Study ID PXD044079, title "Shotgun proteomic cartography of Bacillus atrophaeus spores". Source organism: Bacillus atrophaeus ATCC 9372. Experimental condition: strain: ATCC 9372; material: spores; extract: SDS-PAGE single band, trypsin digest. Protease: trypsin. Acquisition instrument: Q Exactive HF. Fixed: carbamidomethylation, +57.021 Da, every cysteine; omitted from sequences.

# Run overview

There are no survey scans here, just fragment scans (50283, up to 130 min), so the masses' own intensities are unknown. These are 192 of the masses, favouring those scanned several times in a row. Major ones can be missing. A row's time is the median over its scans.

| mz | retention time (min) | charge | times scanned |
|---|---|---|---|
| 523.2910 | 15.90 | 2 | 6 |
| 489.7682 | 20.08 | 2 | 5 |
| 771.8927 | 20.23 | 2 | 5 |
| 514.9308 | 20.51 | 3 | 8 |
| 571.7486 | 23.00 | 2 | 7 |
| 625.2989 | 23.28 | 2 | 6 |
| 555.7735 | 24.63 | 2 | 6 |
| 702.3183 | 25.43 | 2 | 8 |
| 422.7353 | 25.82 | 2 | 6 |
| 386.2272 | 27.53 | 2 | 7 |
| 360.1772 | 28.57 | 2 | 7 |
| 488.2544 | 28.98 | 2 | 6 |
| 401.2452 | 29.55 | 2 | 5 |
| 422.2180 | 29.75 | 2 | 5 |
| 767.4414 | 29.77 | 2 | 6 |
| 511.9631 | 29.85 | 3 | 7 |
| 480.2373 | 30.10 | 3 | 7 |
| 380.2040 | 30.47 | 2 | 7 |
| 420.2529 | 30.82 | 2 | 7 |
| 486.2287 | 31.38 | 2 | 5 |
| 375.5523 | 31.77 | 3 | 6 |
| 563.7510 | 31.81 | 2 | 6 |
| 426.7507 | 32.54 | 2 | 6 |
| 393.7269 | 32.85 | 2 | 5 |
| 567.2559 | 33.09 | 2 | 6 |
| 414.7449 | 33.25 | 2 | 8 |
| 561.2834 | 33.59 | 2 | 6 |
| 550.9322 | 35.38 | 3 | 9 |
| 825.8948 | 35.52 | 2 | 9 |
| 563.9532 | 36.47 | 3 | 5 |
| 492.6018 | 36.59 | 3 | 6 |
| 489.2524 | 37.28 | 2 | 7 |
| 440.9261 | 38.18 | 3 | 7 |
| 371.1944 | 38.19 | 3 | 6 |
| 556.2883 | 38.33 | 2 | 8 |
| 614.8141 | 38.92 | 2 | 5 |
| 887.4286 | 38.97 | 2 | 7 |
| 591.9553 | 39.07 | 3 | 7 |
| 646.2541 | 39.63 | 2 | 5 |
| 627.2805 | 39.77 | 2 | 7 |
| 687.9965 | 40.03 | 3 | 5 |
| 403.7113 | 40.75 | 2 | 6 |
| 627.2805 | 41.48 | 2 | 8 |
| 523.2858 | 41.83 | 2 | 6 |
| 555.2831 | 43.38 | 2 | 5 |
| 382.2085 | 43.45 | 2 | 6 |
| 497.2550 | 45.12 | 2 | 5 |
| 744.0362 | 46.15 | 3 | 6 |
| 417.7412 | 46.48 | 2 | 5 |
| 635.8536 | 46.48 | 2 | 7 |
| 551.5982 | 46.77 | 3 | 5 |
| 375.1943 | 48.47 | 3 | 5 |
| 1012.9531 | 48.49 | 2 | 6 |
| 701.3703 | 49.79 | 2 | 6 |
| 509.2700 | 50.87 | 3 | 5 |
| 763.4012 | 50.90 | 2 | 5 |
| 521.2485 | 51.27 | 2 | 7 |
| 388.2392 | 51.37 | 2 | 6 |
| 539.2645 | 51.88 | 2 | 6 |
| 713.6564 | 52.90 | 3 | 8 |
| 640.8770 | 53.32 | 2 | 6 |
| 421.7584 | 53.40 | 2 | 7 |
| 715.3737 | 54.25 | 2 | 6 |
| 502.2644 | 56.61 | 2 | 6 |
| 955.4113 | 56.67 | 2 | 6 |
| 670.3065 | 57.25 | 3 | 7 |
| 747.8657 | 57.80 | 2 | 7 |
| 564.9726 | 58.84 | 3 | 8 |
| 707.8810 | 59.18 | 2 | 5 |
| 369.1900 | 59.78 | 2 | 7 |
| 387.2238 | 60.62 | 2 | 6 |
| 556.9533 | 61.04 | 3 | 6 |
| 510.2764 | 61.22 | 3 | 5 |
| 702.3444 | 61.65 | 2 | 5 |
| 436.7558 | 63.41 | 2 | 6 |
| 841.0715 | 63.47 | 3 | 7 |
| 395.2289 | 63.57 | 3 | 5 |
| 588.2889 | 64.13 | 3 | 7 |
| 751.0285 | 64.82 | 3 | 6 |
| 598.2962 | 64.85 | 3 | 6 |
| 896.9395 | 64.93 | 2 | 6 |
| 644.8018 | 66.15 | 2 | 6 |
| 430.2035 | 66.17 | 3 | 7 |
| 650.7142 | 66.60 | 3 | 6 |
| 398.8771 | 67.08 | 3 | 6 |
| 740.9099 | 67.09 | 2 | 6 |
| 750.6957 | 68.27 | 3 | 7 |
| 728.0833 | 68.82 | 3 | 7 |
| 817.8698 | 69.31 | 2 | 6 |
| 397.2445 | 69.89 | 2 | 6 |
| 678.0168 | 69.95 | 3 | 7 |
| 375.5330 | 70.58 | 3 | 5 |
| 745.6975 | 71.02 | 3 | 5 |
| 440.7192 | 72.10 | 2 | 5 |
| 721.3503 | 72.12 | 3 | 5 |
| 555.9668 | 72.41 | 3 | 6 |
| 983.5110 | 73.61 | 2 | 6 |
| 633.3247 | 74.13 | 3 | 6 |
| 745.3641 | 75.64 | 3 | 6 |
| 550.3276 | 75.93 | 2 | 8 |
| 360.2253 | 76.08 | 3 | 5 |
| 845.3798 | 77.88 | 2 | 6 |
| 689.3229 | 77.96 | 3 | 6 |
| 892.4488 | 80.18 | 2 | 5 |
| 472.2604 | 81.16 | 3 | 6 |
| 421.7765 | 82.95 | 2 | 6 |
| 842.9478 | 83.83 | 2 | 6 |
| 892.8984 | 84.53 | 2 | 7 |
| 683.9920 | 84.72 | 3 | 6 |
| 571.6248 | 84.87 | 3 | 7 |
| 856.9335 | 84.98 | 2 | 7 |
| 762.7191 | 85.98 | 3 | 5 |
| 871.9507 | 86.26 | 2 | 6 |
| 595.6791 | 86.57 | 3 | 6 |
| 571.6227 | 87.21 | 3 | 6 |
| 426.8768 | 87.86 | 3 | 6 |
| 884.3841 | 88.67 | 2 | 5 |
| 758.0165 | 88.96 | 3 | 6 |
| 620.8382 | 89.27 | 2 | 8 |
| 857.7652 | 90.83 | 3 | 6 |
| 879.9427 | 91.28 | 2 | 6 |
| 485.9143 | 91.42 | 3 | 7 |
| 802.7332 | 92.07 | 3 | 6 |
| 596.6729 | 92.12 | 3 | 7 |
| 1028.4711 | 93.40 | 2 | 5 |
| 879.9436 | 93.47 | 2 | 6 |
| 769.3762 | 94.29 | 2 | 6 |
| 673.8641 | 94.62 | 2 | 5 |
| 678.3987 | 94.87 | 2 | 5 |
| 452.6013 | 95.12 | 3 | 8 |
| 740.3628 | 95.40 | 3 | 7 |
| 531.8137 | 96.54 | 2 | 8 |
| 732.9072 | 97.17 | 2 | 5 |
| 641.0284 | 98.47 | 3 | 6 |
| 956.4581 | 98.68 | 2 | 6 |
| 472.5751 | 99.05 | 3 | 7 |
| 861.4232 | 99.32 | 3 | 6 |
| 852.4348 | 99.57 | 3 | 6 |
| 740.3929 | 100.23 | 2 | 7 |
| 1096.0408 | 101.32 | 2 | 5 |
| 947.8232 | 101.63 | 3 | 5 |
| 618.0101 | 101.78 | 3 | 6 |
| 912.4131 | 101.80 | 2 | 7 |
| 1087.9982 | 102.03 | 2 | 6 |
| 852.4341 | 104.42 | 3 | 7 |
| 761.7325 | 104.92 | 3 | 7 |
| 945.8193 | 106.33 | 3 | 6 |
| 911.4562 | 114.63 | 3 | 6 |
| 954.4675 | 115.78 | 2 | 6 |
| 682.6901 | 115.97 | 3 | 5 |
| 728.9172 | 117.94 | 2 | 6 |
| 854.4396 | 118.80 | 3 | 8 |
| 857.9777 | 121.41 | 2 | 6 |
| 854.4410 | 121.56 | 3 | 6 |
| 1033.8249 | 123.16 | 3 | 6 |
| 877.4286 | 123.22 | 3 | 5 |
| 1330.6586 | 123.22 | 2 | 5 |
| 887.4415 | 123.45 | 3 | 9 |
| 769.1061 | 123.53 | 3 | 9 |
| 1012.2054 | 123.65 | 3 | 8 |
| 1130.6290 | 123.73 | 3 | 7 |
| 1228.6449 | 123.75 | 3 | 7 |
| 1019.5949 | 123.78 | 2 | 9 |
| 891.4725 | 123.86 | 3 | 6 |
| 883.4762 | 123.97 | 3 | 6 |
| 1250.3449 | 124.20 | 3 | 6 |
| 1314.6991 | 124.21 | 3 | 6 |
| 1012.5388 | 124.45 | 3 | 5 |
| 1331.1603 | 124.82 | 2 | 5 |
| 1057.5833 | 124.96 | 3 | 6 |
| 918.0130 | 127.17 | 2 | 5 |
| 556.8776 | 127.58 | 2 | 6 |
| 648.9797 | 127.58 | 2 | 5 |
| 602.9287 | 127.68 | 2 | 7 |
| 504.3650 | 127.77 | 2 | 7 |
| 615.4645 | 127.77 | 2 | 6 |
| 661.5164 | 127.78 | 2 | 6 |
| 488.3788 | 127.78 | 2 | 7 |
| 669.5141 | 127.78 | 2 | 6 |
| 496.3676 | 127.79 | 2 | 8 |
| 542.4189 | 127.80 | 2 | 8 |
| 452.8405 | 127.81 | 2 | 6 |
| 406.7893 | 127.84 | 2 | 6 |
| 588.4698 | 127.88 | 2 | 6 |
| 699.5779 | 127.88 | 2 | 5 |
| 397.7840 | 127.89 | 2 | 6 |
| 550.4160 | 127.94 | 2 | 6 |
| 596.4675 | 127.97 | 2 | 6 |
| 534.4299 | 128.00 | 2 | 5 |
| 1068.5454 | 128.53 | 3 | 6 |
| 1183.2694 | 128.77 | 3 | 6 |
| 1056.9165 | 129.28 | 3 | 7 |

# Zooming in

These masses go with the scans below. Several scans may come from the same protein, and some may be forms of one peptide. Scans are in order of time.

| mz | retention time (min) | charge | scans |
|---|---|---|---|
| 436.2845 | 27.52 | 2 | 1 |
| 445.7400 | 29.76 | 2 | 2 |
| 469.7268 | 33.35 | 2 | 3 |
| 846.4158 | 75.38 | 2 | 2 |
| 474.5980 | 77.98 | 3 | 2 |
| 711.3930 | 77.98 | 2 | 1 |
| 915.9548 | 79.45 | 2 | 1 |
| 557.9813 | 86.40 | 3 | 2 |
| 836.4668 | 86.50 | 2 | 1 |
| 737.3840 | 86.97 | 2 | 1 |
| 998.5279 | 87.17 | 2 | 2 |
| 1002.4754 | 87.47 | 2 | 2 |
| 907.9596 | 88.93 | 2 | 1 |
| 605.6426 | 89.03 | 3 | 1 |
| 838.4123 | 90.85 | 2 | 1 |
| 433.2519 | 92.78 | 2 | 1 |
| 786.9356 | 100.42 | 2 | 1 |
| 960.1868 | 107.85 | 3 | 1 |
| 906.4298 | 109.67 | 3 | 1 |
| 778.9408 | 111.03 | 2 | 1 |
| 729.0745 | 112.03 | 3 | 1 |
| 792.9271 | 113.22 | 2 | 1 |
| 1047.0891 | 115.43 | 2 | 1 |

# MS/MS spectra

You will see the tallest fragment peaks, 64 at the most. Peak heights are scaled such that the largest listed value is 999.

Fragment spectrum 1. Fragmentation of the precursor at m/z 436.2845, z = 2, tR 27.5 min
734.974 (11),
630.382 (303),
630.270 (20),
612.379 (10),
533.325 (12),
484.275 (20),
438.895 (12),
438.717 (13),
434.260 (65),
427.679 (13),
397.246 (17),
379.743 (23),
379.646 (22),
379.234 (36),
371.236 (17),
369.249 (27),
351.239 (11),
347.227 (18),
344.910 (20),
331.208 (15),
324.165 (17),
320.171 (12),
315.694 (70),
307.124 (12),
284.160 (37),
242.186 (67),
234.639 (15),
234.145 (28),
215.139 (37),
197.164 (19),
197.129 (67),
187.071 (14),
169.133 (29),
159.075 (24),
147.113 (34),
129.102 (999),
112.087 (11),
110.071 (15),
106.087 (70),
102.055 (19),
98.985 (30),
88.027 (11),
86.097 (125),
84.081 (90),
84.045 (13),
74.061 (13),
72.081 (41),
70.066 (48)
Interpretation: IKPVSLSK (confidence 99%)
From: beta-N-acetylhexosaminidase (BATR1942_19470, A0ABM5M3L6)
Ion assignments: 70.066 is P immonium | 72.081 is V immonium | 84.081 is K-NH3 immonium | 86.097 is L/I immonium | 129.102 is y_1-H2O | 147.113 is y_1 | 234.145 is y_2 | 242.186 is b_2 | 284.160 is int PVS | 315.694 is y_6²⁺ | 347.227 is y_3 | 379.743 is y_7²⁺ | 397.246 is int PVSL | 434.260 is y_4 | 484.275 is int PVSLS | 533.325 is y_5 | 630.382 is y_6

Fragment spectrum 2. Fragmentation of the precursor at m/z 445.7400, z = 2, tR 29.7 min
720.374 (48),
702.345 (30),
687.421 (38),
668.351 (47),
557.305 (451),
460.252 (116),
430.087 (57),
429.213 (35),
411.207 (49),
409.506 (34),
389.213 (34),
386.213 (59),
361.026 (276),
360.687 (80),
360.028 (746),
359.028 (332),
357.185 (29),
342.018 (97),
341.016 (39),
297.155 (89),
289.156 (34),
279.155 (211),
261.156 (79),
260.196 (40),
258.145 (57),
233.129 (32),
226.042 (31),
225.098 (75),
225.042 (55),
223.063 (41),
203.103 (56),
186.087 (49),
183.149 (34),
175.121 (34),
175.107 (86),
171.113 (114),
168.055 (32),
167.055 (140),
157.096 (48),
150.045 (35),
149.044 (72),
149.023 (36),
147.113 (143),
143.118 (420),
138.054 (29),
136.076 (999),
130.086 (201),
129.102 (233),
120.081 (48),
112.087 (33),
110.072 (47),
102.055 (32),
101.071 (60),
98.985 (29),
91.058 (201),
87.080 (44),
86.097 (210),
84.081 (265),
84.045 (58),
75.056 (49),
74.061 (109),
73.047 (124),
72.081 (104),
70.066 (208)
Interpretation: GIYPAQNK (confidence 99%)
From: beta-N-acetylhexosaminidase (BATR1942_19470, A0ABM5M3L6)
Ion assignments: 70.066 is P immonium | 84.045 is Q-NH3 immonium | 84.081 is K-NH3 immonium | 86.097 is L/I immonium | 101.071 is Q immonium | 129.102 is y_1-H2O | 130.086 is y_1-NH3 | 136.076 is Y immonium | 143.118 is a_2 | 147.113 is y_1 | 171.113 is b_2 | 261.156 is y_2 | 279.155 is y_5²⁺ | 297.155 is int PAQ | 360.687 is y_6²⁺ | 389.213 is y_3 | 460.252 is y_4 | 557.305 is y_5 | 720.374 is y_6

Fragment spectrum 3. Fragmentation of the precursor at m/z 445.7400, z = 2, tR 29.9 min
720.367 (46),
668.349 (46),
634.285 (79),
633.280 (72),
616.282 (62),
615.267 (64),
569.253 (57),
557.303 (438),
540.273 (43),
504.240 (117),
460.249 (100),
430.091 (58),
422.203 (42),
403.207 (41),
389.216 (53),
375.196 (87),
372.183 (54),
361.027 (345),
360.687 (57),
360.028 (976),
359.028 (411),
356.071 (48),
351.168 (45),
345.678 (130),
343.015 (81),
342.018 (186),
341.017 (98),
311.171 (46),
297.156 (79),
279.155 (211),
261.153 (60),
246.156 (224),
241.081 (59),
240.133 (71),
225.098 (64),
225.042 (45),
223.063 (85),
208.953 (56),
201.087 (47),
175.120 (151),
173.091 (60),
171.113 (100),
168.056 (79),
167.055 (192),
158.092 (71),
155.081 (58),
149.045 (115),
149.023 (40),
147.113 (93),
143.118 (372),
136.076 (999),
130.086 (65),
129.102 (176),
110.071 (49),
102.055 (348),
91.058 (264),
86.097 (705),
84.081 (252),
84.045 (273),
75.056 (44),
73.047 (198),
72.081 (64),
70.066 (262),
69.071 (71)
The same precursor as scan 2 and at about the same time. The peaks in common include scan 2's y_1, y_2, y_3, y_4, y_5, y_5²⁺, y_6 and y_6²⁺.
Interpretation: GIYPAQNK (confidence 99%)
From: beta-N-acetylhexosaminidase (BATR1942_19470, A0ABM5M3L6)
Ion assignments: 70.066 is P immonium | 84.045 is Q-NH3 immonium | 84.081 is K-NH3 immonium | 86.097 is L/I immonium | 129.102 is y_1-H2O | 130.086 is y_1-NH3 | 136.076 is Y immonium | 143.118 is a_2 | 147.113 is y_1 | 171.113 is b_2 | 261.153 is y_2 | 279.155 is y_5²⁺ | 297.156 is int PAQ | 360.687 is y_6²⁺ | 372.183 is y_3-NH3 | 389.216 is y_3 | 460.249 is y_4 | 540.273 is y_5-NH3 | 557.303 is y_5 | 720.367 is y_6

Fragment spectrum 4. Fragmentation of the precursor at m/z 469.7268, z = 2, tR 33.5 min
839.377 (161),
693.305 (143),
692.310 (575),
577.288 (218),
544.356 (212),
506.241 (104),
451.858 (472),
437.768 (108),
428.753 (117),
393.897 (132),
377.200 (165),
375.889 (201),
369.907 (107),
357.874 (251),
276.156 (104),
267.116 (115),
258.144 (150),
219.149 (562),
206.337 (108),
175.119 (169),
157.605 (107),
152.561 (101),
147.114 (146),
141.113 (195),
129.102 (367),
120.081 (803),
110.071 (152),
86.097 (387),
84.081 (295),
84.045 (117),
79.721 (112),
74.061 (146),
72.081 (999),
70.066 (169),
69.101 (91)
Interpretation: VFDAETEK (confidence 99%)
From: beta-N-acetylhexosaminidase (BATR1942_19470, A0ABM5M3L6)
Ion assignments: 72.081 is V immonium | 74.061 is T immonium | 84.045 is E-H2O immonium | 84.081 is K-NH3 immonium | 120.081 is F immonium | 129.102 is y_1-H2O | 147.114 is y_1 | 219.149 is a_2 | 258.144 is y_2-H2O | 276.156 is y_2 | 377.200 is y_3 | 506.241 is y_4 | 577.288 is y_5 | 692.310 is y_6 | 839.377 is y_7

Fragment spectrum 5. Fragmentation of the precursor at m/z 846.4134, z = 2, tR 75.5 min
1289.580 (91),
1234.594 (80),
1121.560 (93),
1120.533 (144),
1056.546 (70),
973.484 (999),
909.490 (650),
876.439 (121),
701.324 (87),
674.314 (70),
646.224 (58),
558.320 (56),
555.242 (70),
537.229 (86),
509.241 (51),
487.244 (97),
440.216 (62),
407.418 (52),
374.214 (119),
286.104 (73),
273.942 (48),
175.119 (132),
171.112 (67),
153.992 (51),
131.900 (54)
Interpretation: LGEGTNFPGNM(+15.99)ALGAAR (confidence 90%)
From: beta-N-acetylhexosaminidase (BATR1942_19470, A0ABM5M3L6)
Ion assignments: 171.112 is b_2 | 175.119 is y_1 | 374.214 is y_4 | 440.216 is b_5-H2O | 487.244 is y_10²⁺ | 555.242 is b_6-NH3 | 701.324 is b_7-H2O | 876.439 is y_9 | 909.490 is y_10-CH4SO | 973.484 is y_10 | 1234.594 is y_12

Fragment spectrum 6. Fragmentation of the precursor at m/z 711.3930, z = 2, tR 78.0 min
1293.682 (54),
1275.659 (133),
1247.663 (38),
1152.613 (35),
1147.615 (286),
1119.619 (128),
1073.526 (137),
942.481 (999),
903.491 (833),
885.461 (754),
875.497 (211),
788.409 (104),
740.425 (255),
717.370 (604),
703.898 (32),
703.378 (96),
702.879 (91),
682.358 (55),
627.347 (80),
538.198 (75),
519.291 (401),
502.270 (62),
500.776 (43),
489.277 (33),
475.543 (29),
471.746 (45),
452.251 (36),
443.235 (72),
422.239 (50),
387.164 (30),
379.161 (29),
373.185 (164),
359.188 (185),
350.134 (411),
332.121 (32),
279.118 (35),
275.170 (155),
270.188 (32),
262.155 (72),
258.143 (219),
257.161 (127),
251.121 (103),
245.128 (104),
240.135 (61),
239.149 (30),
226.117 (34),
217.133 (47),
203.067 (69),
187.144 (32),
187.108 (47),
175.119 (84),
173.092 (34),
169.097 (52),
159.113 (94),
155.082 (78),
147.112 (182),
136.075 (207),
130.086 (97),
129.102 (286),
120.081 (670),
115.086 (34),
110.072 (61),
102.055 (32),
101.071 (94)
Interpretation: LREVELYPFQK (confidence 99%)
From: beta-N-acetylhexosaminidase (BATR1942_19470, A0ABM5M3L6)
Ion assignments: 101.071 is Q immonium | 102.055 is E immonium | 120.081 is F immonium | 129.102 is y_1-H2O | 130.086 is y_1-NH3 | 136.075 is Y immonium | 147.112 is y_1 | 217.133 is int PF-CO | 245.128 is int PF | 257.161 is y_2-H2O | 258.143 is y_2-NH3 | 270.188 is b_2 | 275.170 is y_2 | 373.185 is int PFQ | 422.239 is y_3 | 452.251 is b_7²⁺ | 500.776 is b_8²⁺ | 502.270 is y_4-NH3 | 519.291 is y_4 | 627.347 is b_5 | 682.358 is y_5 | 702.879 is p-NH3²⁺ | 703.378 is p-NH3²⁺ M+1 | 740.425 is b_6 | 875.497 is a_7 | 903.491 is b_7 | 1119.619 is a_9 | 1147.615 is b_9 | 1275.659 is b_10
Probably mixed in: SDFMGPAPMSQVR (2+), giving 175.119 is y_1 | 203.067 is b_2 | 350.134 is b_3 | 489.277 is y_4 | 538.198 is b_5 | 717.370 is y_6 | 788.409 is y_7 | 885.461 is y_8 | 942.481 is y_9 | 1073.526 is y_10

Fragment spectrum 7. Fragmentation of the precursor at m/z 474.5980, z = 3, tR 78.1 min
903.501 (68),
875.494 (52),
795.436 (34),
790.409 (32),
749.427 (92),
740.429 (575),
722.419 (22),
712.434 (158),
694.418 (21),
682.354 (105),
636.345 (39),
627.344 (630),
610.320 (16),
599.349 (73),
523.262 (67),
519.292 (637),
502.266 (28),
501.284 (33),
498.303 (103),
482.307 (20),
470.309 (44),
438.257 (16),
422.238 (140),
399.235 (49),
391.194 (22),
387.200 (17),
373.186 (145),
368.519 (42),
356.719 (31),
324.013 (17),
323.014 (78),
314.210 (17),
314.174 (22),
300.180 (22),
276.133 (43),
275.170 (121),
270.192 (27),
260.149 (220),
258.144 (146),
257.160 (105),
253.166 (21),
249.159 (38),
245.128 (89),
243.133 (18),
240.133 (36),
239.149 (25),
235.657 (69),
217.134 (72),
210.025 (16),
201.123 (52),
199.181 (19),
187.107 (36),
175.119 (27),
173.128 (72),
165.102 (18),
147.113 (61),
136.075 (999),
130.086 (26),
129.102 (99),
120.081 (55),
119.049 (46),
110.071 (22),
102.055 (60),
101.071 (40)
Same neutral mass as scan 6, in a different charge state and at about the same time. The peaks in common include that scan's b_2, b_5, b_6, y_1, y_2, y_3, y_4 and y_5.
Interpretation: LREVELYPFQK (confidence 99%)
From: beta-N-acetylhexosaminidase (BATR1942_19470, A0ABM5M3L6)
Ion assignments: 101.071 is Q immonium | 102.055 is E immonium | 120.081 is F immonium | 129.102 is y_1-H2O | 130.086 is y_1-NH3 | 136.075 is Y immonium | 147.113 is y_1 | 217.134 is int PF-CO | 243.133 is int EL | 245.128 is int PF | 253.166 is b_2-NH3 | 257.160 is y_2-H2O | 258.144 is y_2-NH3 | 260.149 is y_4²⁺ | 270.192 is b_2 | 275.170 is y_2 | 276.133 is int FQ | 314.174 is b_5²⁺ | 373.186 is int PFQ | 399.235 is b_3 | 422.238 is y_3 | 470.309 is a_4 | 498.303 is b_4 | 501.284 is y_4-H2O | 502.266 is y_4-NH3 | 519.292 is y_4 | 599.349 is a_5 | 610.320 is b_5-NH3 | 627.344 is b_5 | 682.354 is y_5 | 712.434 is a_6 | 722.419 is b_6-H2O | 740.429 is b_6 | 795.436 is y_6

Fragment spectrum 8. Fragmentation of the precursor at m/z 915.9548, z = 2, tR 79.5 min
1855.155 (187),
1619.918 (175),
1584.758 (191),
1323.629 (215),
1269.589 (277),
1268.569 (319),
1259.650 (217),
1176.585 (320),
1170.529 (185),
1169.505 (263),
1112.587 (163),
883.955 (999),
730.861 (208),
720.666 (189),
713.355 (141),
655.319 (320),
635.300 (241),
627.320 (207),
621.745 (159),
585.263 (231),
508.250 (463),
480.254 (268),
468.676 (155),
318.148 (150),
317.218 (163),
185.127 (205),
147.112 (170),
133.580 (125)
Interpretation: AIADHFGQEEAVVM(+15.99)AVK (confidence 99%)
From: beta-N-acetylhexosaminidase (BATR1942_19470, A0ABM5M3L6)
Ion assignments: 147.112 is y_1 | 185.127 is b_2 | 317.218 is y_3 | 318.148 is int VM(+15.99)A | 480.254 is a_5 | 508.250 is b_5 | 585.263 is b_11²⁺ | 627.320 is a_6 | 655.319 is b_6 | 730.861 is y_13²⁺ | 883.955 is p-CH4SO²⁺ | 1112.587 is y_11-CH4SO | 1169.505 is b_11 | 1176.585 is y_11 | 1259.650 is y_12-CH4SO | 1268.569 is b_12

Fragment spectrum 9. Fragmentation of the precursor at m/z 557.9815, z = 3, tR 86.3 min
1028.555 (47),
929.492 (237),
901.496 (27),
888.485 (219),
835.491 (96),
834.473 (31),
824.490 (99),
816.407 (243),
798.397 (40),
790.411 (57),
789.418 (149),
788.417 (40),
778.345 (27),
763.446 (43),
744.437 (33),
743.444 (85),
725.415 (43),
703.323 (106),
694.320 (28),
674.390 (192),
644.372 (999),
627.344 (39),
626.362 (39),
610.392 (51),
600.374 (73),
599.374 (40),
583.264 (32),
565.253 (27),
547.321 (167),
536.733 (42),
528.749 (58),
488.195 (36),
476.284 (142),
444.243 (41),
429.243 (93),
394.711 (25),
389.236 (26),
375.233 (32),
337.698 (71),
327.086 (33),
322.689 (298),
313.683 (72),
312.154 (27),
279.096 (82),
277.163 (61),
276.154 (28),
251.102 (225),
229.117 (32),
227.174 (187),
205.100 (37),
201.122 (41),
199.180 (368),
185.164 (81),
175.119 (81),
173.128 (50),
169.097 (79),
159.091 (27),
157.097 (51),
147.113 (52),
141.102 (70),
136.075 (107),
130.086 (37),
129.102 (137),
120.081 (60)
Interpretation: SKLDGSDILVPATLSR (confidence 98%)
From: beta-N-acetylhexosaminidase (BATR1942_19470, A0ABM5M3L6)
Ion assignments: 141.102 is int PA-CO | 169.097 is int PA | 173.128 is int LS-CO | 175.119 is y_1 | 199.180 is int IL-CO | 201.122 is int LS | 227.174 is int IL | 229.117 is int LD | 313.683 is y_6-H2O²⁺ | 322.689 is y_6²⁺ | 375.233 is y_3 | 444.243 is b_4 | 476.284 is y_4 | 547.321 is y_5 | 626.362 is y_6-H2O | 627.344 is y_6-NH3 | 644.372 is y_6 | 703.323 is b_7 | 743.444 is y_7 | 788.417 is a_8 | 798.397 is b_8-H2O | 816.407 is b_8 | 901.496 is a_9 | 929.492 is b_9 | 1028.555 is b_10

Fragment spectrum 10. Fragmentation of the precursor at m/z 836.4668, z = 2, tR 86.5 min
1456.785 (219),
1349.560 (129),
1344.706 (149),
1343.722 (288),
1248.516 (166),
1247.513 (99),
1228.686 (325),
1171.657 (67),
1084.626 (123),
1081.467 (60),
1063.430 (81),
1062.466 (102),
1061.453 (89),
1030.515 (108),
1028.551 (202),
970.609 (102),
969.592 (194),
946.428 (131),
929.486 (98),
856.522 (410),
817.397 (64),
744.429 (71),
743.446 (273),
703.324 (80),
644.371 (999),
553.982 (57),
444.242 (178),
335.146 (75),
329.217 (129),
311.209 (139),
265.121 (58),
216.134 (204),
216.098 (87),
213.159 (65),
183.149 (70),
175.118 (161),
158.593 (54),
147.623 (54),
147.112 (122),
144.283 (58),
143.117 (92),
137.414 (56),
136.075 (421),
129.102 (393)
Same neutral mass as scan 9, in a different charge state and at about the same time. The peaks in common include scan 9's b_4, b_7, b_9, b_10, y_1, y_6 and y_7.
Interpretation: SKLDGSDILVPATLSR (confidence 99%)
From: beta-N-acetylhexosaminidase (BATR1942_19470, A0ABM5M3L6)
Ion assignments: 175.118 is y_1 | 213.159 is int LV | 216.134 is b_2 | 311.209 is b_3-H2O | 329.217 is b_3 | 444.242 is b_4 | 644.371 is y_6 | 703.324 is b_7 | 743.446 is y_7 | 856.522 is y_8 | 929.486 is b_9 | 969.592 is y_9 | 1028.551 is b_10 | 1084.626 is y_10 | 1171.657 is y_11 | 1228.686 is y_12 | 1343.722 is y_13 | 1456.785 is y_14

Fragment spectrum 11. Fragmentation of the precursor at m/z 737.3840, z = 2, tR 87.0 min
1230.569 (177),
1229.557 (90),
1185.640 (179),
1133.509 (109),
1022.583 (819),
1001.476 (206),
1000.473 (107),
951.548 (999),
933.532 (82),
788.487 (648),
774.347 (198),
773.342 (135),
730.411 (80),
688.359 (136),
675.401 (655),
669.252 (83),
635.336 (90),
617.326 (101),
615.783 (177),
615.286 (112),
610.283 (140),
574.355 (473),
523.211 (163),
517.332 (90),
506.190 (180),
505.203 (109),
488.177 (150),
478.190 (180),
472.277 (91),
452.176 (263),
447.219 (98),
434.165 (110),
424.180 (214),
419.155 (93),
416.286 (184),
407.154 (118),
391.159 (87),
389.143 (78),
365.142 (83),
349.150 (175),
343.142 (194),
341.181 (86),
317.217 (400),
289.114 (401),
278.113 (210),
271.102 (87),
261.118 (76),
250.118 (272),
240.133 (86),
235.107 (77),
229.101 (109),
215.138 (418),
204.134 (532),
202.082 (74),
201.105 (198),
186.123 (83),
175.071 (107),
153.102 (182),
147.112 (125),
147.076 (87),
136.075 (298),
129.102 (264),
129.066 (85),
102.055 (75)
Interpretation: SSNYAYLTGTVIGK (confidence 99%)
From: beta-N-acetylhexosaminidase (BATR1942_19470, A0ABM5M3L6)
Ion assignments: 129.102 is y_1-H2O | 136.075 is Y immonium | 147.076 is a_2 | 147.112 is y_1 | 175.071 is b_2 | 186.123 is y_2-H2O | 202.082 is int SN | 204.134 is y_2 | 215.138 is int LT | 235.107 is int YA | 250.118 is int NY-CO | 261.118 is a_3 | 271.102 is b_3-H2O | 278.113 is int NY | 289.114 is b_3 | 317.217 is y_3 | 349.150 is int NYA | 365.142 is int SNY | 416.286 is y_4 | 424.180 is a_4 | 434.165 is b_4-H2O | 452.176 is b_4 | 505.203 is b_5-H2O | 506.190 is b_5-NH3 | 517.332 is y_5 | 523.211 is b_5 | 574.355 is y_6 | 669.252 is b_6-NH3 | 675.401 is y_7 | 788.487 is y_8 | 933.532 is y_9-H2O | 951.548 is y_9 | 1022.583 is y_10 | 1185.640 is y_11
Probably mixed in: EIPMNLYYGNEK (2+), giving 447.219 is y_4 | 610.283 is y_5 | 773.342 is y_6 | 1000.473 is y_8

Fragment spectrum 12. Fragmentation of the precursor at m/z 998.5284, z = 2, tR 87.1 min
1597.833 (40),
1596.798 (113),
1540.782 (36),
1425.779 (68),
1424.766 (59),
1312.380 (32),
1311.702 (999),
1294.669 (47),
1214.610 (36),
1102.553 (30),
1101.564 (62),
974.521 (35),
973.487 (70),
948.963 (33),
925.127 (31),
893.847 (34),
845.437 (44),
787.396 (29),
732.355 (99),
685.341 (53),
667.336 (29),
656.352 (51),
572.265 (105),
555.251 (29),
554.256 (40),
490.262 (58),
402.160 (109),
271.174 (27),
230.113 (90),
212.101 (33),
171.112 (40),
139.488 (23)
Interpretation: AVTQGDIPLQQINQSVER (confidence 90%)
From: beta-N-acetylhexosaminidase (BATR1942_19470, A0ABM5M3L6)
Ion assignments: 171.112 is b_2 | 212.101 is int TQ-H2O | 230.113 is int TQ | 402.160 is int TQGD | 490.262 is y_4 | 554.256 is b_6-H2O | 555.251 is b_6-NH3 | 572.265 is b_6 | 656.352 is y_11²⁺ | 667.336 is b_7-H2O | 685.341 is b_7 | 732.355 is y_6 | 845.437 is y_7 | 973.487 is y_8 | 1101.564 is y_9 | 1294.669 is y_11-NH3 | 1311.702 is y_11 | 1424.766 is y_12 | 1425.779 is y_12 M+1

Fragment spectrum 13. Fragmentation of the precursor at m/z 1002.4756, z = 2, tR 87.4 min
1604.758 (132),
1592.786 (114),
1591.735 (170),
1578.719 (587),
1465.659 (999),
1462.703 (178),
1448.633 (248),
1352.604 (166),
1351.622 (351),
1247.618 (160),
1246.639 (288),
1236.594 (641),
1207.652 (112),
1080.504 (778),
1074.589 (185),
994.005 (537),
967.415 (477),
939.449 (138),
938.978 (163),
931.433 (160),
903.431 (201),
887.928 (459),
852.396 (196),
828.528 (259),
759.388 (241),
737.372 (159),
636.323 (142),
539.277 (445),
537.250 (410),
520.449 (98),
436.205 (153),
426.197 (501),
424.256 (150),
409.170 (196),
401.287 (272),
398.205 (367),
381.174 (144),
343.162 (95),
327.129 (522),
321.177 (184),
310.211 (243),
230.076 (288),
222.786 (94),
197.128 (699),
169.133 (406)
Interpretation: NDPVINDGVIDDTVTDSSK (confidence 99%)
From: beta-N-acetylhexosaminidase (BATR1942_19470, A0ABM5M3L6)
Ion assignments: 169.133 is int PV-CO | 197.128 is int PV | 230.076 is b_2 | 310.211 is int PVI | 321.177 is y_3 | 327.129 is b_3 | 343.162 is int IND | 398.205 is a_4 | 409.170 is b_4-NH3 | 424.256 is int PVIN | 426.197 is b_4 | 436.205 is y_4 | 537.250 is y_5 | 539.277 is b_5 | 636.323 is y_6 | 737.372 is y_7 | 852.396 is y_8 | 887.928 is y_17²⁺ | 967.415 is y_9 | 1080.504 is y_10 | 1236.594 is y_12 | 1351.622 is y_13 | 1448.633 is y_14-NH3 | 1465.659 is y_14
Probably mixed in: KALTETDGDMDKAIDLLR (2+), giving 401.287 is y_3 | 759.388 is b_7 | 828.528 is y_7 | 931.433 is b_9 | 1074.589 is y_9 | 1246.639 is y_11

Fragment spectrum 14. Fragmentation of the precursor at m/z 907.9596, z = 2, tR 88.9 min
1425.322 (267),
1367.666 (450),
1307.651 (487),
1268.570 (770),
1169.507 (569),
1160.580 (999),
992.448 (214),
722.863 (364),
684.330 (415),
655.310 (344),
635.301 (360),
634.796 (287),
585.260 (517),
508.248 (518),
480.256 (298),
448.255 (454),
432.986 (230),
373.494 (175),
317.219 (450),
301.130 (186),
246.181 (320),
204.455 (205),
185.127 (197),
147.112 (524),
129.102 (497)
Against scan 8, this peptide measures about 15.99 Da lighter. Shared peaks include scan 8's b_2, b_5, b_6, b_11, b_11²⁺, b_12, y_1 and y_3. Shifted by that mass, divided by the ion's charge: that scan's y_11 to 1160.580, y_13²⁺ to 722.863.
Interpretation: AIADHFGQEEAVVMAVK (confidence 99%)
From: beta-N-acetylhexosaminidase (BATR1942_19470, A0ABM5M3L6)
Ion assignments: 129.102 is y_1-H2O | 147.112 is y_1 | 185.127 is b_2 | 246.181 is y_2 | 317.219 is y_3 | 448.255 is y_4 | 480.256 is a_5 | 508.248 is b_5 | 585.260 is b_11²⁺ | 634.796 is b_12²⁺ | 635.301 is b_12²⁺ M+1 | 655.310 is b_6 | 684.330 is b_13²⁺ | 722.863 is y_13²⁺ | 1160.580 is y_11 | 1169.507 is b_11 | 1268.570 is b_12 | 1307.651 is y_12 | 1367.666 is b_13

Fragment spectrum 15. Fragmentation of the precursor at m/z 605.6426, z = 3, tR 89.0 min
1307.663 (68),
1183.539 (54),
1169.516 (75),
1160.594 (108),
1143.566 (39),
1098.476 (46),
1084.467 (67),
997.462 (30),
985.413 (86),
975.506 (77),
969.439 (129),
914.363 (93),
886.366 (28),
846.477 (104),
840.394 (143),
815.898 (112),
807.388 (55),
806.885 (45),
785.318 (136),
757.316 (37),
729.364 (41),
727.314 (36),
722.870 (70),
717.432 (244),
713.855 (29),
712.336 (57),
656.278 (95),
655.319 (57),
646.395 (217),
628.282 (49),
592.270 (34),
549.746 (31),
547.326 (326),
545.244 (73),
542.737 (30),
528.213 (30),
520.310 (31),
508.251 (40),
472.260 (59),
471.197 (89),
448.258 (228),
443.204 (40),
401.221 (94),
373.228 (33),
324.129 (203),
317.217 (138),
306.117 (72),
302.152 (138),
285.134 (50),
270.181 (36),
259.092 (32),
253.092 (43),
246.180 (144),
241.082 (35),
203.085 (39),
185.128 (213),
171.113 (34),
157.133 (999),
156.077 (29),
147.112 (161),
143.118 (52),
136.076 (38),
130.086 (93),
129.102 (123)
Same neutral mass as scan 14, at another charge and at about the same time. The peaks in common include scan 14's b_11, y_1, y_2, y_3, y_4, y_11, y_12 and y_13²⁺.
Interpretation: AIADHFGQEEAVVMAVK (confidence 99%)
From: beta-N-acetylhexosaminidase (BATR1942_19470, A0ABM5M3L6)
Ion assignments: 129.102 is y_1-H2O | 130.086 is y_1-NH3 | 143.118 is int AV-CO | 147.112 is y_1 | 157.133 is a_2 | 171.113 is int AV | 185.128 is b_2 | 203.085 is int MA | 241.082 is int EE-H2O | 246.180 is y_2 | 253.092 is int DH | 259.092 is int EE | 270.181 is int AVV | 285.134 is int HF | 302.152 is int VMA | 317.217 is y_3 | 324.129 is int ADH | 401.221 is int AVVM | 448.258 is y_4 | 471.197 is int ADHF | 508.251 is b_5 | 547.326 is y_5 | 549.746 is b_10²⁺ | 646.395 is y_6 | 655.319 is b_6 | 712.336 is b_7 | 713.855 is y_13-H2O²⁺ | 717.432 is y_7 | 722.870 is y_13²⁺ | 806.885 is y_15-H2O²⁺ | 807.388 is y_15-NH3²⁺ | 815.898 is y_15²⁺ | 840.394 is b_8 | 846.477 is y_8 | 969.439 is b_9 | 975.506 is y_9 | 1098.476 is b_10 | 1143.566 is y_11-NH3 | 1160.594 is y_11 | 1169.516 is b_11 | 1307.663 is y_12

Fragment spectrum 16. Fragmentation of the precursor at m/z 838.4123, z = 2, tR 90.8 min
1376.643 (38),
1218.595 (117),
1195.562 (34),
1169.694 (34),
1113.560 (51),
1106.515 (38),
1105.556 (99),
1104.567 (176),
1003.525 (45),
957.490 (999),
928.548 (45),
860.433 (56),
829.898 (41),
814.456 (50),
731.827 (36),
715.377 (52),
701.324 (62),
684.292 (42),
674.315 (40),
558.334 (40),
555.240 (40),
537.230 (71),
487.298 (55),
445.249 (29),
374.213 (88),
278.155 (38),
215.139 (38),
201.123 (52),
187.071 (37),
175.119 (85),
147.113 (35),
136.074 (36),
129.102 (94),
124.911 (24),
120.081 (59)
Relative to scan 5, this peptide measures about 16.00 Da lighter. Shared peaks include scan 5's y_1 and y_4. Shifted by that mass: scan 5's y_9 to 860.433, y_10 to 957.490, y_12 to 1218.595.
Interpretation: LGEGTNFPGNMALGAAR (confidence 99%)
From: beta-N-acetylhexosaminidase (BATR1942_19470, A0ABM5M3L6)
Ion assignments: 120.081 is F immonium | 175.119 is y_1 | 187.071 is int GE | 374.213 is y_4 | 487.298 is y_5 | 555.240 is b_6-NH3 | 558.334 is y_6 | 701.324 is b_7-H2O | 829.898 is p-NH3²⁺ | 860.433 is y_9 | 957.490 is y_10 | 1104.567 is y_11 | 1218.595 is y_12

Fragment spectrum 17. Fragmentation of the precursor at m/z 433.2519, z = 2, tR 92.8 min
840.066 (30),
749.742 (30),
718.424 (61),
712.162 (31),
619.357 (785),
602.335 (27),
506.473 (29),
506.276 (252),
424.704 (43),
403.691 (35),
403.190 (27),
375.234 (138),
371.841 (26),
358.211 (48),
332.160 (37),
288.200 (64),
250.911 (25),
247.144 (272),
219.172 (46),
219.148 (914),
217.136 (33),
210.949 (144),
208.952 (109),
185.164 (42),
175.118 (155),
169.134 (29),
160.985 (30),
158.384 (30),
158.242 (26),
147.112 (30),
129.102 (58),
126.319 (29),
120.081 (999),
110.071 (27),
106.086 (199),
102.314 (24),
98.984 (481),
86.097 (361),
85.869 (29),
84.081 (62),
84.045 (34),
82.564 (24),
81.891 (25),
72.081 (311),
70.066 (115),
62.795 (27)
Interpretation: FVLMSLR (confidence 99%)
From: beta-N-acetylhexosaminidase (BATR1942_19470, A0ABM5M3L6)
Ion assignments: 72.081 is V immonium | 86.097 is L/I immonium | 120.081 is F immonium | 175.118 is y_1 | 219.148 is a_2 | 247.144 is b_2 | 288.200 is y_2 | 332.160 is int LMS | 358.211 is y_3-NH3 | 375.234 is y_3 | 506.276 is y_4 | 602.335 is y_5-NH3 | 619.357 is y_5 | 718.424 is y_6

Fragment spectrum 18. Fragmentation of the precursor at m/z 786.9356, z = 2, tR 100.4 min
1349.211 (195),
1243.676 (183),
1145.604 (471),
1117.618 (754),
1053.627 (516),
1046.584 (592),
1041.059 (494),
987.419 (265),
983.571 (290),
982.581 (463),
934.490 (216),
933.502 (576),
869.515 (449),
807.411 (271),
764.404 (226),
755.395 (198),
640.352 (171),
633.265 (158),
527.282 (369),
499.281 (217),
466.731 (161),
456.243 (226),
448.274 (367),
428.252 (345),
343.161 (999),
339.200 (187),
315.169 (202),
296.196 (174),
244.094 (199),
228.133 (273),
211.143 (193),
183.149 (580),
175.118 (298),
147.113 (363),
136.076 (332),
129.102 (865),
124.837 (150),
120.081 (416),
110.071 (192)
Interpretation: AGVDIALM(+15.99)PAAVTSLK (confidence 90%)
From: beta-N-acetylhexosaminidase (BATR1942_19470, A0ABM5M3L6)
Ion assignments: 129.102 is y_1-H2O | 147.113 is y_1 | 228.133 is b_3 | 339.200 is int PAAV | 343.161 is b_4 | 448.274 is y_4 | 456.243 is b_5 | 499.281 is a_6 | 527.282 is b_6 | 933.502 is y_9 | 982.581 is y_10-CH4SO | 1046.584 is y_10 | 1053.627 is y_11-CH4SO | 1117.618 is y_11

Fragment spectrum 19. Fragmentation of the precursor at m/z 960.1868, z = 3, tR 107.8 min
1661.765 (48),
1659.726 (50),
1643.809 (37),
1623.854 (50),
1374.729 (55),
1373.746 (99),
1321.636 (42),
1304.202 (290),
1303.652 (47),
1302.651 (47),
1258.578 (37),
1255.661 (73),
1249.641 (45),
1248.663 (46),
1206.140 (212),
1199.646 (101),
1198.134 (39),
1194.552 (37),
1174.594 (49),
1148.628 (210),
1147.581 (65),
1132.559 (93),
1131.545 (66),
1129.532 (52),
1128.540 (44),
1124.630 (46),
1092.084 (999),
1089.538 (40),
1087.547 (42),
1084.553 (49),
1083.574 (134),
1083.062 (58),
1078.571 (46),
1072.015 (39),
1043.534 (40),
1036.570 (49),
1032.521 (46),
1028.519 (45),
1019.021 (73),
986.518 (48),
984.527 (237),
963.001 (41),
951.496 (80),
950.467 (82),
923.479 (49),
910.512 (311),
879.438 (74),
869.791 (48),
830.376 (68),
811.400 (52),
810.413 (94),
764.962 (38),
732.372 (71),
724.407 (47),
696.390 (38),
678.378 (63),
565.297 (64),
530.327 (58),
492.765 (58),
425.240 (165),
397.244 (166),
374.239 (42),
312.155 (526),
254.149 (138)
Interpretation: GTLPVDIPSVTRPGDILYPYGHGVNLK (confidence 90%)
From: beta-N-acetylhexosaminidase (BATR1942_19470, A0ABM5M3L6)
Ion assignments: 254.149 is b_3-H2O | 312.155 is int PVD | 374.239 is y_3 | 397.244 is int IPSV | 425.240 is int LPVD | 492.765 is y_9²⁺ | 530.327 is y_5 | 565.297 is b_6-H2O | 678.378 is b_7-H2O | 696.390 is b_7 | 724.407 is y_7 | 984.527 is y_9 | 1083.062 is y_20-H2O²⁺ | 1083.574 is y_20-NH3²⁺ | 1092.084 is y_20²⁺ | 1147.581 is y_10 | 1148.628 is y_21²⁺ | 1206.140 is y_22²⁺ | 1255.661 is y_23²⁺ | 1304.202 is y_24²⁺ | 1373.746 is y_12

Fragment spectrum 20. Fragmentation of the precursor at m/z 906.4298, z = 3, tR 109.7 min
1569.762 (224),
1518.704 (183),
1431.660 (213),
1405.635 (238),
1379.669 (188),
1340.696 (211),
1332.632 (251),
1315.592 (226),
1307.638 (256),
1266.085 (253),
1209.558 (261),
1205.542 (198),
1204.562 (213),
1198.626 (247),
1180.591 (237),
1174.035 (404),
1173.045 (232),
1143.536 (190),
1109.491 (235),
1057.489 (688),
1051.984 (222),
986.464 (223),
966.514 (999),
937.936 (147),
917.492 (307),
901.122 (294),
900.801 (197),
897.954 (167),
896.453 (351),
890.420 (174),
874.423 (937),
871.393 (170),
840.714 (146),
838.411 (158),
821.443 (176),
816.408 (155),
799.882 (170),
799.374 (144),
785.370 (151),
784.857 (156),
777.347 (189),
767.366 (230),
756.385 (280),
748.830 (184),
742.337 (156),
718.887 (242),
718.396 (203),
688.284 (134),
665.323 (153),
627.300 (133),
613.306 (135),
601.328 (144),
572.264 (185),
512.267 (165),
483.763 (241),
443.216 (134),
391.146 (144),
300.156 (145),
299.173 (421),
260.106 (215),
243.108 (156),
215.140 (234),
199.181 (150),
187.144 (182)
Interpretation: AINAGADMVMTAHVQFPAFDDTTYK as its M+3 isotope (confidence 80%); or AINAGADMVMTAHVQ(+0.98)FPAFDDTTYK as its M+2 isotope (confidence 10%)
The 1 Da shift has two readings: isotope or deamidation.
From: beta-N-acetylhexosaminidase (BATR1942_19470, A0ABM5M3L6)
Ion assignments, assuming the first: 243.108 is int NAG | 299.173 is b_3 | 512.267 is y_4 | 613.306 is b_7 | 627.300 is y_5 | 742.337 is y_6 | 784.857 is y_13²⁺ | 871.393 is y_7-H2O | 1057.489 is y_9 | 1143.536 is b_22-H2O²⁺ | 1173.045 is y_21²⁺ | 1204.562 is y_10 | 1315.592 is y_11-NH3 | 1332.632 is y_11 | 1431.660 is y_12

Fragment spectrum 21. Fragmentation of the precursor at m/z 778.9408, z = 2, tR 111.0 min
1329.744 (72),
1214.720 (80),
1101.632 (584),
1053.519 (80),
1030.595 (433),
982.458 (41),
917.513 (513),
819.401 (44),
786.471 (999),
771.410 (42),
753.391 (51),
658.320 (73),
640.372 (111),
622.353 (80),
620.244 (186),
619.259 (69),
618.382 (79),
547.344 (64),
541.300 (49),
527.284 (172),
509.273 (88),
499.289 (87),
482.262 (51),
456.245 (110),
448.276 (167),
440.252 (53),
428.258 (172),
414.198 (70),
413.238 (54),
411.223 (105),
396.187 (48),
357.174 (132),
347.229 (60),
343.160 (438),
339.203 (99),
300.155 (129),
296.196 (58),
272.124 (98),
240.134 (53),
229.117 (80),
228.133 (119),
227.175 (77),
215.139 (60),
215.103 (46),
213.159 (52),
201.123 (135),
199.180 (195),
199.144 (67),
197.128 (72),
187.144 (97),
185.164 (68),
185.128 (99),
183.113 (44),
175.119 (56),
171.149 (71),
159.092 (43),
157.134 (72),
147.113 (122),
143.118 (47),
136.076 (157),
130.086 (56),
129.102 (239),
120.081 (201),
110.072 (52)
Against scan 18, the neutral mass is about 15.99 Da lighter. Recurring here: that scan's b_3, b_4, b_5, b_6, y_1 and y_4. Shifted by that mass: scan 18's y_9 to 917.513, y_10 to 1030.595, y_11 to 1101.632.
Interpretation: AGVDIALMPAAVTSLK (confidence 99%)
From: beta-N-acetylhexosaminidase (BATR1942_19470, A0ABM5M3L6)
Ion assignments: 129.102 is y_1-H2O | 130.086 is y_1-NH3 | 147.113 is y_1 | 157.134 is int IA-CO | 183.113 is int VT-H2O | 185.128 is int IA | 201.123 is int VT | 215.103 is int VD | 228.133 is b_3 | 229.117 is int DI | 240.134 is int PAA | 272.124 is int GVD | 300.155 is int DIA | 339.203 is int PAAV | 343.160 is b_4 | 347.229 is y_3 | 413.238 is int DIAL | 440.252 is int PAAVT | 448.276 is y_4 | 456.245 is b_5 | 499.289 is a_6 | 509.273 is b_6-H2O | 527.284 is b_6 | 547.344 is y_5 | 618.382 is y_6 | 622.353 is b_7-H2O | 640.372 is b_7 | 753.391 is b_8-H2O | 771.410 is b_8 | 786.471 is y_8 | 917.513 is y_9 | 1030.595 is y_10 | 1101.632 is y_11 | 1214.720 is y_12 | 1329.744 is y_13

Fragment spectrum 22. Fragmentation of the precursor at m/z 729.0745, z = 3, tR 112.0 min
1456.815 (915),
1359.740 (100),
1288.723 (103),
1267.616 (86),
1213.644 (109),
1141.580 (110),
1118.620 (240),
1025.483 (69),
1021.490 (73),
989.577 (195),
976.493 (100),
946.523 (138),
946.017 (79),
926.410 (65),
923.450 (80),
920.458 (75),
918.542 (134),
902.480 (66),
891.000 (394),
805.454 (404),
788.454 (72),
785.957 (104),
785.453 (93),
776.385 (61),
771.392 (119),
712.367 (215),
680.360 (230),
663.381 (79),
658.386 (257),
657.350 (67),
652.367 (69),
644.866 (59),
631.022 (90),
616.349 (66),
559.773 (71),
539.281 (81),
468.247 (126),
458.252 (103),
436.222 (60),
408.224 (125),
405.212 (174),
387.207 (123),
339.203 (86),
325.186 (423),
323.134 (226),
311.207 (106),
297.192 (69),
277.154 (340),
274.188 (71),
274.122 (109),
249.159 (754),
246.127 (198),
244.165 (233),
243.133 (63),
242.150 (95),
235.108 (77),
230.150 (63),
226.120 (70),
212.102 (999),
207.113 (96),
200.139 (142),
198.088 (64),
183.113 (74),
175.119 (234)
Interpretation: YLQPNIPAGIEAIFGQTKPK (confidence 99%)
From: beta-N-acetylhexosaminidase (BATR1942_19470, A0ABM5M3L6)
Ion assignments: 212.102 is int PN | 226.120 is int QP | 230.150 is int TK | 242.150 is int LQ | 243.133 is int IE | 244.165 is y_2 | 249.159 is a_2 | 277.154 is b_2 | 325.186 is int PNI | 339.203 is int LQP | 405.212 is b_3 | 468.247 is int PAGIE | 539.281 is int PAGIEA | 616.349 is y_11²⁺ | 644.866 is y_12²⁺ | 658.386 is y_6 | 712.367 is b_6-NH3 | 785.453 is y_15²⁺ | 785.957 is y_15²⁺ M+1 | 805.454 is y_7 | 891.000 is y_17²⁺ | 918.542 is y_8 | 946.017 is y_18-H2O²⁺ | 946.523 is y_18-NH3²⁺ | 989.577 is y_9 | 1118.620 is y_10 | 1288.723 is y_12 | 1456.815 is y_14

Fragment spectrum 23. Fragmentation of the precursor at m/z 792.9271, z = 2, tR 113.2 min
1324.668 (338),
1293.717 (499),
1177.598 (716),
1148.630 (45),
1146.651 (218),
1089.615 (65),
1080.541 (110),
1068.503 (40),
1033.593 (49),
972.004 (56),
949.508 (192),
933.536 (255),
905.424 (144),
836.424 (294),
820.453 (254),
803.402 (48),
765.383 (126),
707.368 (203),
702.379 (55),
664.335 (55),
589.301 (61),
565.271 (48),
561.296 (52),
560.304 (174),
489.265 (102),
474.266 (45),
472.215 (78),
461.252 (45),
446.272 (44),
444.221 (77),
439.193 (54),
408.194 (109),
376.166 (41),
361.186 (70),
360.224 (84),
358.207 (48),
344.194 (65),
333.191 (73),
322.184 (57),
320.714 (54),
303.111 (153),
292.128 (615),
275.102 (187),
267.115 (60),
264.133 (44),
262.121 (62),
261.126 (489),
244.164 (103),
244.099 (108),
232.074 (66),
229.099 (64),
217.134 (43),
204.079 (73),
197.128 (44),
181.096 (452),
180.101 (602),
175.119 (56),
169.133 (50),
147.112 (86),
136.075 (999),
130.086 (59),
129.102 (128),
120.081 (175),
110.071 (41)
Interpretation: YQFGGVILFAENVK (confidence 99%)
From: beta-N-acetylhexosaminidase (BATR1942_19470, A0ABM5M3L6)
Ion assignments: 120.081 is F immonium | 129.102 is y_1-H2O | 130.086 is y_1-NH3 | 136.075 is Y immonium | 147.112 is y_1 | 264.133 is a_2 | 275.102 is b_2-NH3 | 292.128 is b_2 | 360.224 is y_3 | 361.186 is int FGGV | 439.193 is b_3 | 489.265 is y_4 | 560.304 is y_5 | 702.379 is y_13-H2O²⁺ | 707.368 is y_6 | 765.383 is b_7 | 820.453 is y_7 | 933.536 is y_8 | 1089.615 is y_10 | 1146.651 is y_11 | 1293.717 is y_12
Probably mixed in: IM(+15.99)FPMIATVNEFR (2+), giving 175.119 is y_1 | 261.126 is b_2 | 322.184 is y_2 | 408.194 is b_3 | 565.271 is y_4 | 664.335 is y_5 | 836.424 is y_7 | 949.508 is y_8 | 1080.541 is y_9 | 1177.598 is y_10 | 1324.668 is y_11

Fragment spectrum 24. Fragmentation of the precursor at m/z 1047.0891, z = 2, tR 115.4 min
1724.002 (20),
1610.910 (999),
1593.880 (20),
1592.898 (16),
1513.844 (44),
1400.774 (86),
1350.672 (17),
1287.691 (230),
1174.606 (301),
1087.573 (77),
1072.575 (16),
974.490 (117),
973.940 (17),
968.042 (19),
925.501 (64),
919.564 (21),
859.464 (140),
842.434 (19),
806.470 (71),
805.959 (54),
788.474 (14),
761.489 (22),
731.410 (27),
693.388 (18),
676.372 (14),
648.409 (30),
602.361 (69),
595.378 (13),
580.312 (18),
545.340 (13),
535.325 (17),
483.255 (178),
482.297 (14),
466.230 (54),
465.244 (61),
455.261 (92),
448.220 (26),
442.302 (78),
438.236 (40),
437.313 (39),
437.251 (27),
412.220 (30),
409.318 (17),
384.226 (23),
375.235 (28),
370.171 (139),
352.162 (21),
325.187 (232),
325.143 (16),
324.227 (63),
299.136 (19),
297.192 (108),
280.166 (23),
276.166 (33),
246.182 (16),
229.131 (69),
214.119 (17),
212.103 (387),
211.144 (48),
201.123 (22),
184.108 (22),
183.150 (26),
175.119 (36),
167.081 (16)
Interpretation: ASPNIPLLLSIDQEGGIVTR (confidence 99%)
From: beta-N-acetylhexosaminidase (BATR1942_19470, A0ABM5M3L6)
Ion assignments: 175.119 is y_1 | 183.150 is int IP-CO | 184.108 is int PN-CO | 201.123 is int LS | 211.144 is int IP | 212.103 is int PN | 276.166 is y_2 | 299.136 is int SPN | 324.227 is int IPL | 325.187 is int PNI | 352.162 is b_4-H2O | 370.171 is b_4 | 375.235 is y_3 | 412.220 is int SPNI | 437.313 is int IPLL | 455.261 is a_5 | 465.244 is b_5-H2O | 466.230 is b_5-NH3 | 483.255 is b_5 | 535.325 is int PNIPL | 545.340 is y_5 | 580.312 is b_6 | 602.361 is y_6 | 648.409 is int PNIPLL | 676.372 is b_7-NH3 | 693.388 is b_7 | 731.410 is y_7 | 788.474 is b_8-H2O | 805.959 is y_15²⁺ | 806.470 is b_8 | 842.434 is y_8-NH3 | 859.464 is y_8 | 919.564 is b_9 | 968.042 is y_18²⁺ | 974.490 is y_9 | 1087.573 is y_10 | 1174.606 is y_11 | 1287.691 is y_12 | 1400.774 is y_13 | 1513.844 is y_14 | 1592.898 is y_15-H2O | 1593.880 is y_15-NH3 | 1610.910 is y_15 | 1724.002 is y_16

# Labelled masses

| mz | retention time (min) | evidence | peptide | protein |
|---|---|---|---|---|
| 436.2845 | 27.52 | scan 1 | IKPVSLSK | beta-N-acetylhexosaminidase (A0ABM5M3L6) |
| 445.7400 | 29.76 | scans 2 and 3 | GIYPAQNK | beta-N-acetylhexosaminidase (A0ABM5M3L6) |
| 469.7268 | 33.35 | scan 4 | VFDAETEK | beta-N-acetylhexosaminidase (A0ABM5M3L6) |
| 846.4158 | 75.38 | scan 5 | LGEGTNFPGNM(+15.99)ALGAAR | beta-N-acetylhexosaminidase (A0ABM5M3L6) |
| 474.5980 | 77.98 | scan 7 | LREVELYPFQK | beta-N-acetylhexosaminidase (A0ABM5M3L6) |
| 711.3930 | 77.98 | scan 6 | LREVELYPFQK | beta-N-acetylhexosaminidase (A0ABM5M3L6) |
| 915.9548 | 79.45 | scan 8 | AIADHFGQEEAVVM(+15.99)AVK | beta-N-acetylhexosaminidase (A0ABM5M3L6) |
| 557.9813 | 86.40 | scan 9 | SKLDGSDILVPATLSR | beta-N-acetylhexosaminidase (A0ABM5M3L6) |
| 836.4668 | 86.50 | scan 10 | SKLDGSDILVPATLSR | beta-N-acetylhexosaminidase (A0ABM5M3L6) |
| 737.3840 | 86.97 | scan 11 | SSNYAYLTGTVIGK | beta-N-acetylhexosaminidase (A0ABM5M3L6) |
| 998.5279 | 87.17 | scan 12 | AVTQGDIPLQQINQSVER | beta-N-acetylhexosaminidase (A0ABM5M3L6) |
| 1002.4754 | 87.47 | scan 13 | NDPVINDGVIDDTVTDSSK | beta-N-acetylhexosaminidase (A0ABM5M3L6) |
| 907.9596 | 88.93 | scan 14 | AIADHFGQEEAVVMAVK | beta-N-acetylhexosaminidase (A0ABM5M3L6) |
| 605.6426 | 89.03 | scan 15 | AIADHFGQEEAVVMAVK | beta-N-acetylhexosaminidase (A0ABM5M3L6) |
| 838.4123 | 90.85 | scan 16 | LGEGTNFPGNMALGAAR | beta-N-acetylhexosaminidase (A0ABM5M3L6) |
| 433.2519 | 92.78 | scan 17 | FVLMSLR | beta-N-acetylhexosaminidase (A0ABM5M3L6) |
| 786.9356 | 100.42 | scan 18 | AGVDIALM(+15.99)PAAVTSLK | beta-N-acetylhexosaminidase (A0ABM5M3L6) |
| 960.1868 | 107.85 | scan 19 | GTLPVDIPSVTRPGDILYPYGHGVNLK | beta-N-acetylhexosaminidase (A0ABM5M3L6) |
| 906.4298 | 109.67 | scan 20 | AINAGADMVMTAHVQFPAFDDTTYK as its M+3 isotope (uncertain) | beta-N-acetylhexosaminidase (A0ABM5M3L6) |
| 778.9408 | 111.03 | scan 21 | AGVDIALMPAAVTSLK | beta-N-acetylhexosaminidase (A0ABM5M3L6) |
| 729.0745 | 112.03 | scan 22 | YLQPNIPAGIEAIFGQTKPK | beta-N-acetylhexosaminidase (A0ABM5M3L6) |
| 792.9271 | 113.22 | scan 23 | YQFGGVILFAENVK | beta-N-acetylhexosaminidase (A0ABM5M3L6) |
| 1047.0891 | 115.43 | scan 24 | ASPNIPLLLSIDQEGGIVTR | beta-N-acetylhexosaminidase (A0ABM5M3L6) |

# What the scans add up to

- Scans 1, 2, 3, 4, 5, 6, 7, 8, 9, 10, 11, 12, 13, 14, 15, 16, 17, 18, 19, 20, 21, 22, 23 and 24: 17 peptides of beta-N-acetylhexosaminidase (BATR1942_19470, A0ABM5M3L6). These scans cover residues 84-97, 112-162, 247-298, 324-356, 371-388, 397-404, 481-488, 495-502, 519-537, 557-563 and 591-637 of its 642 residues.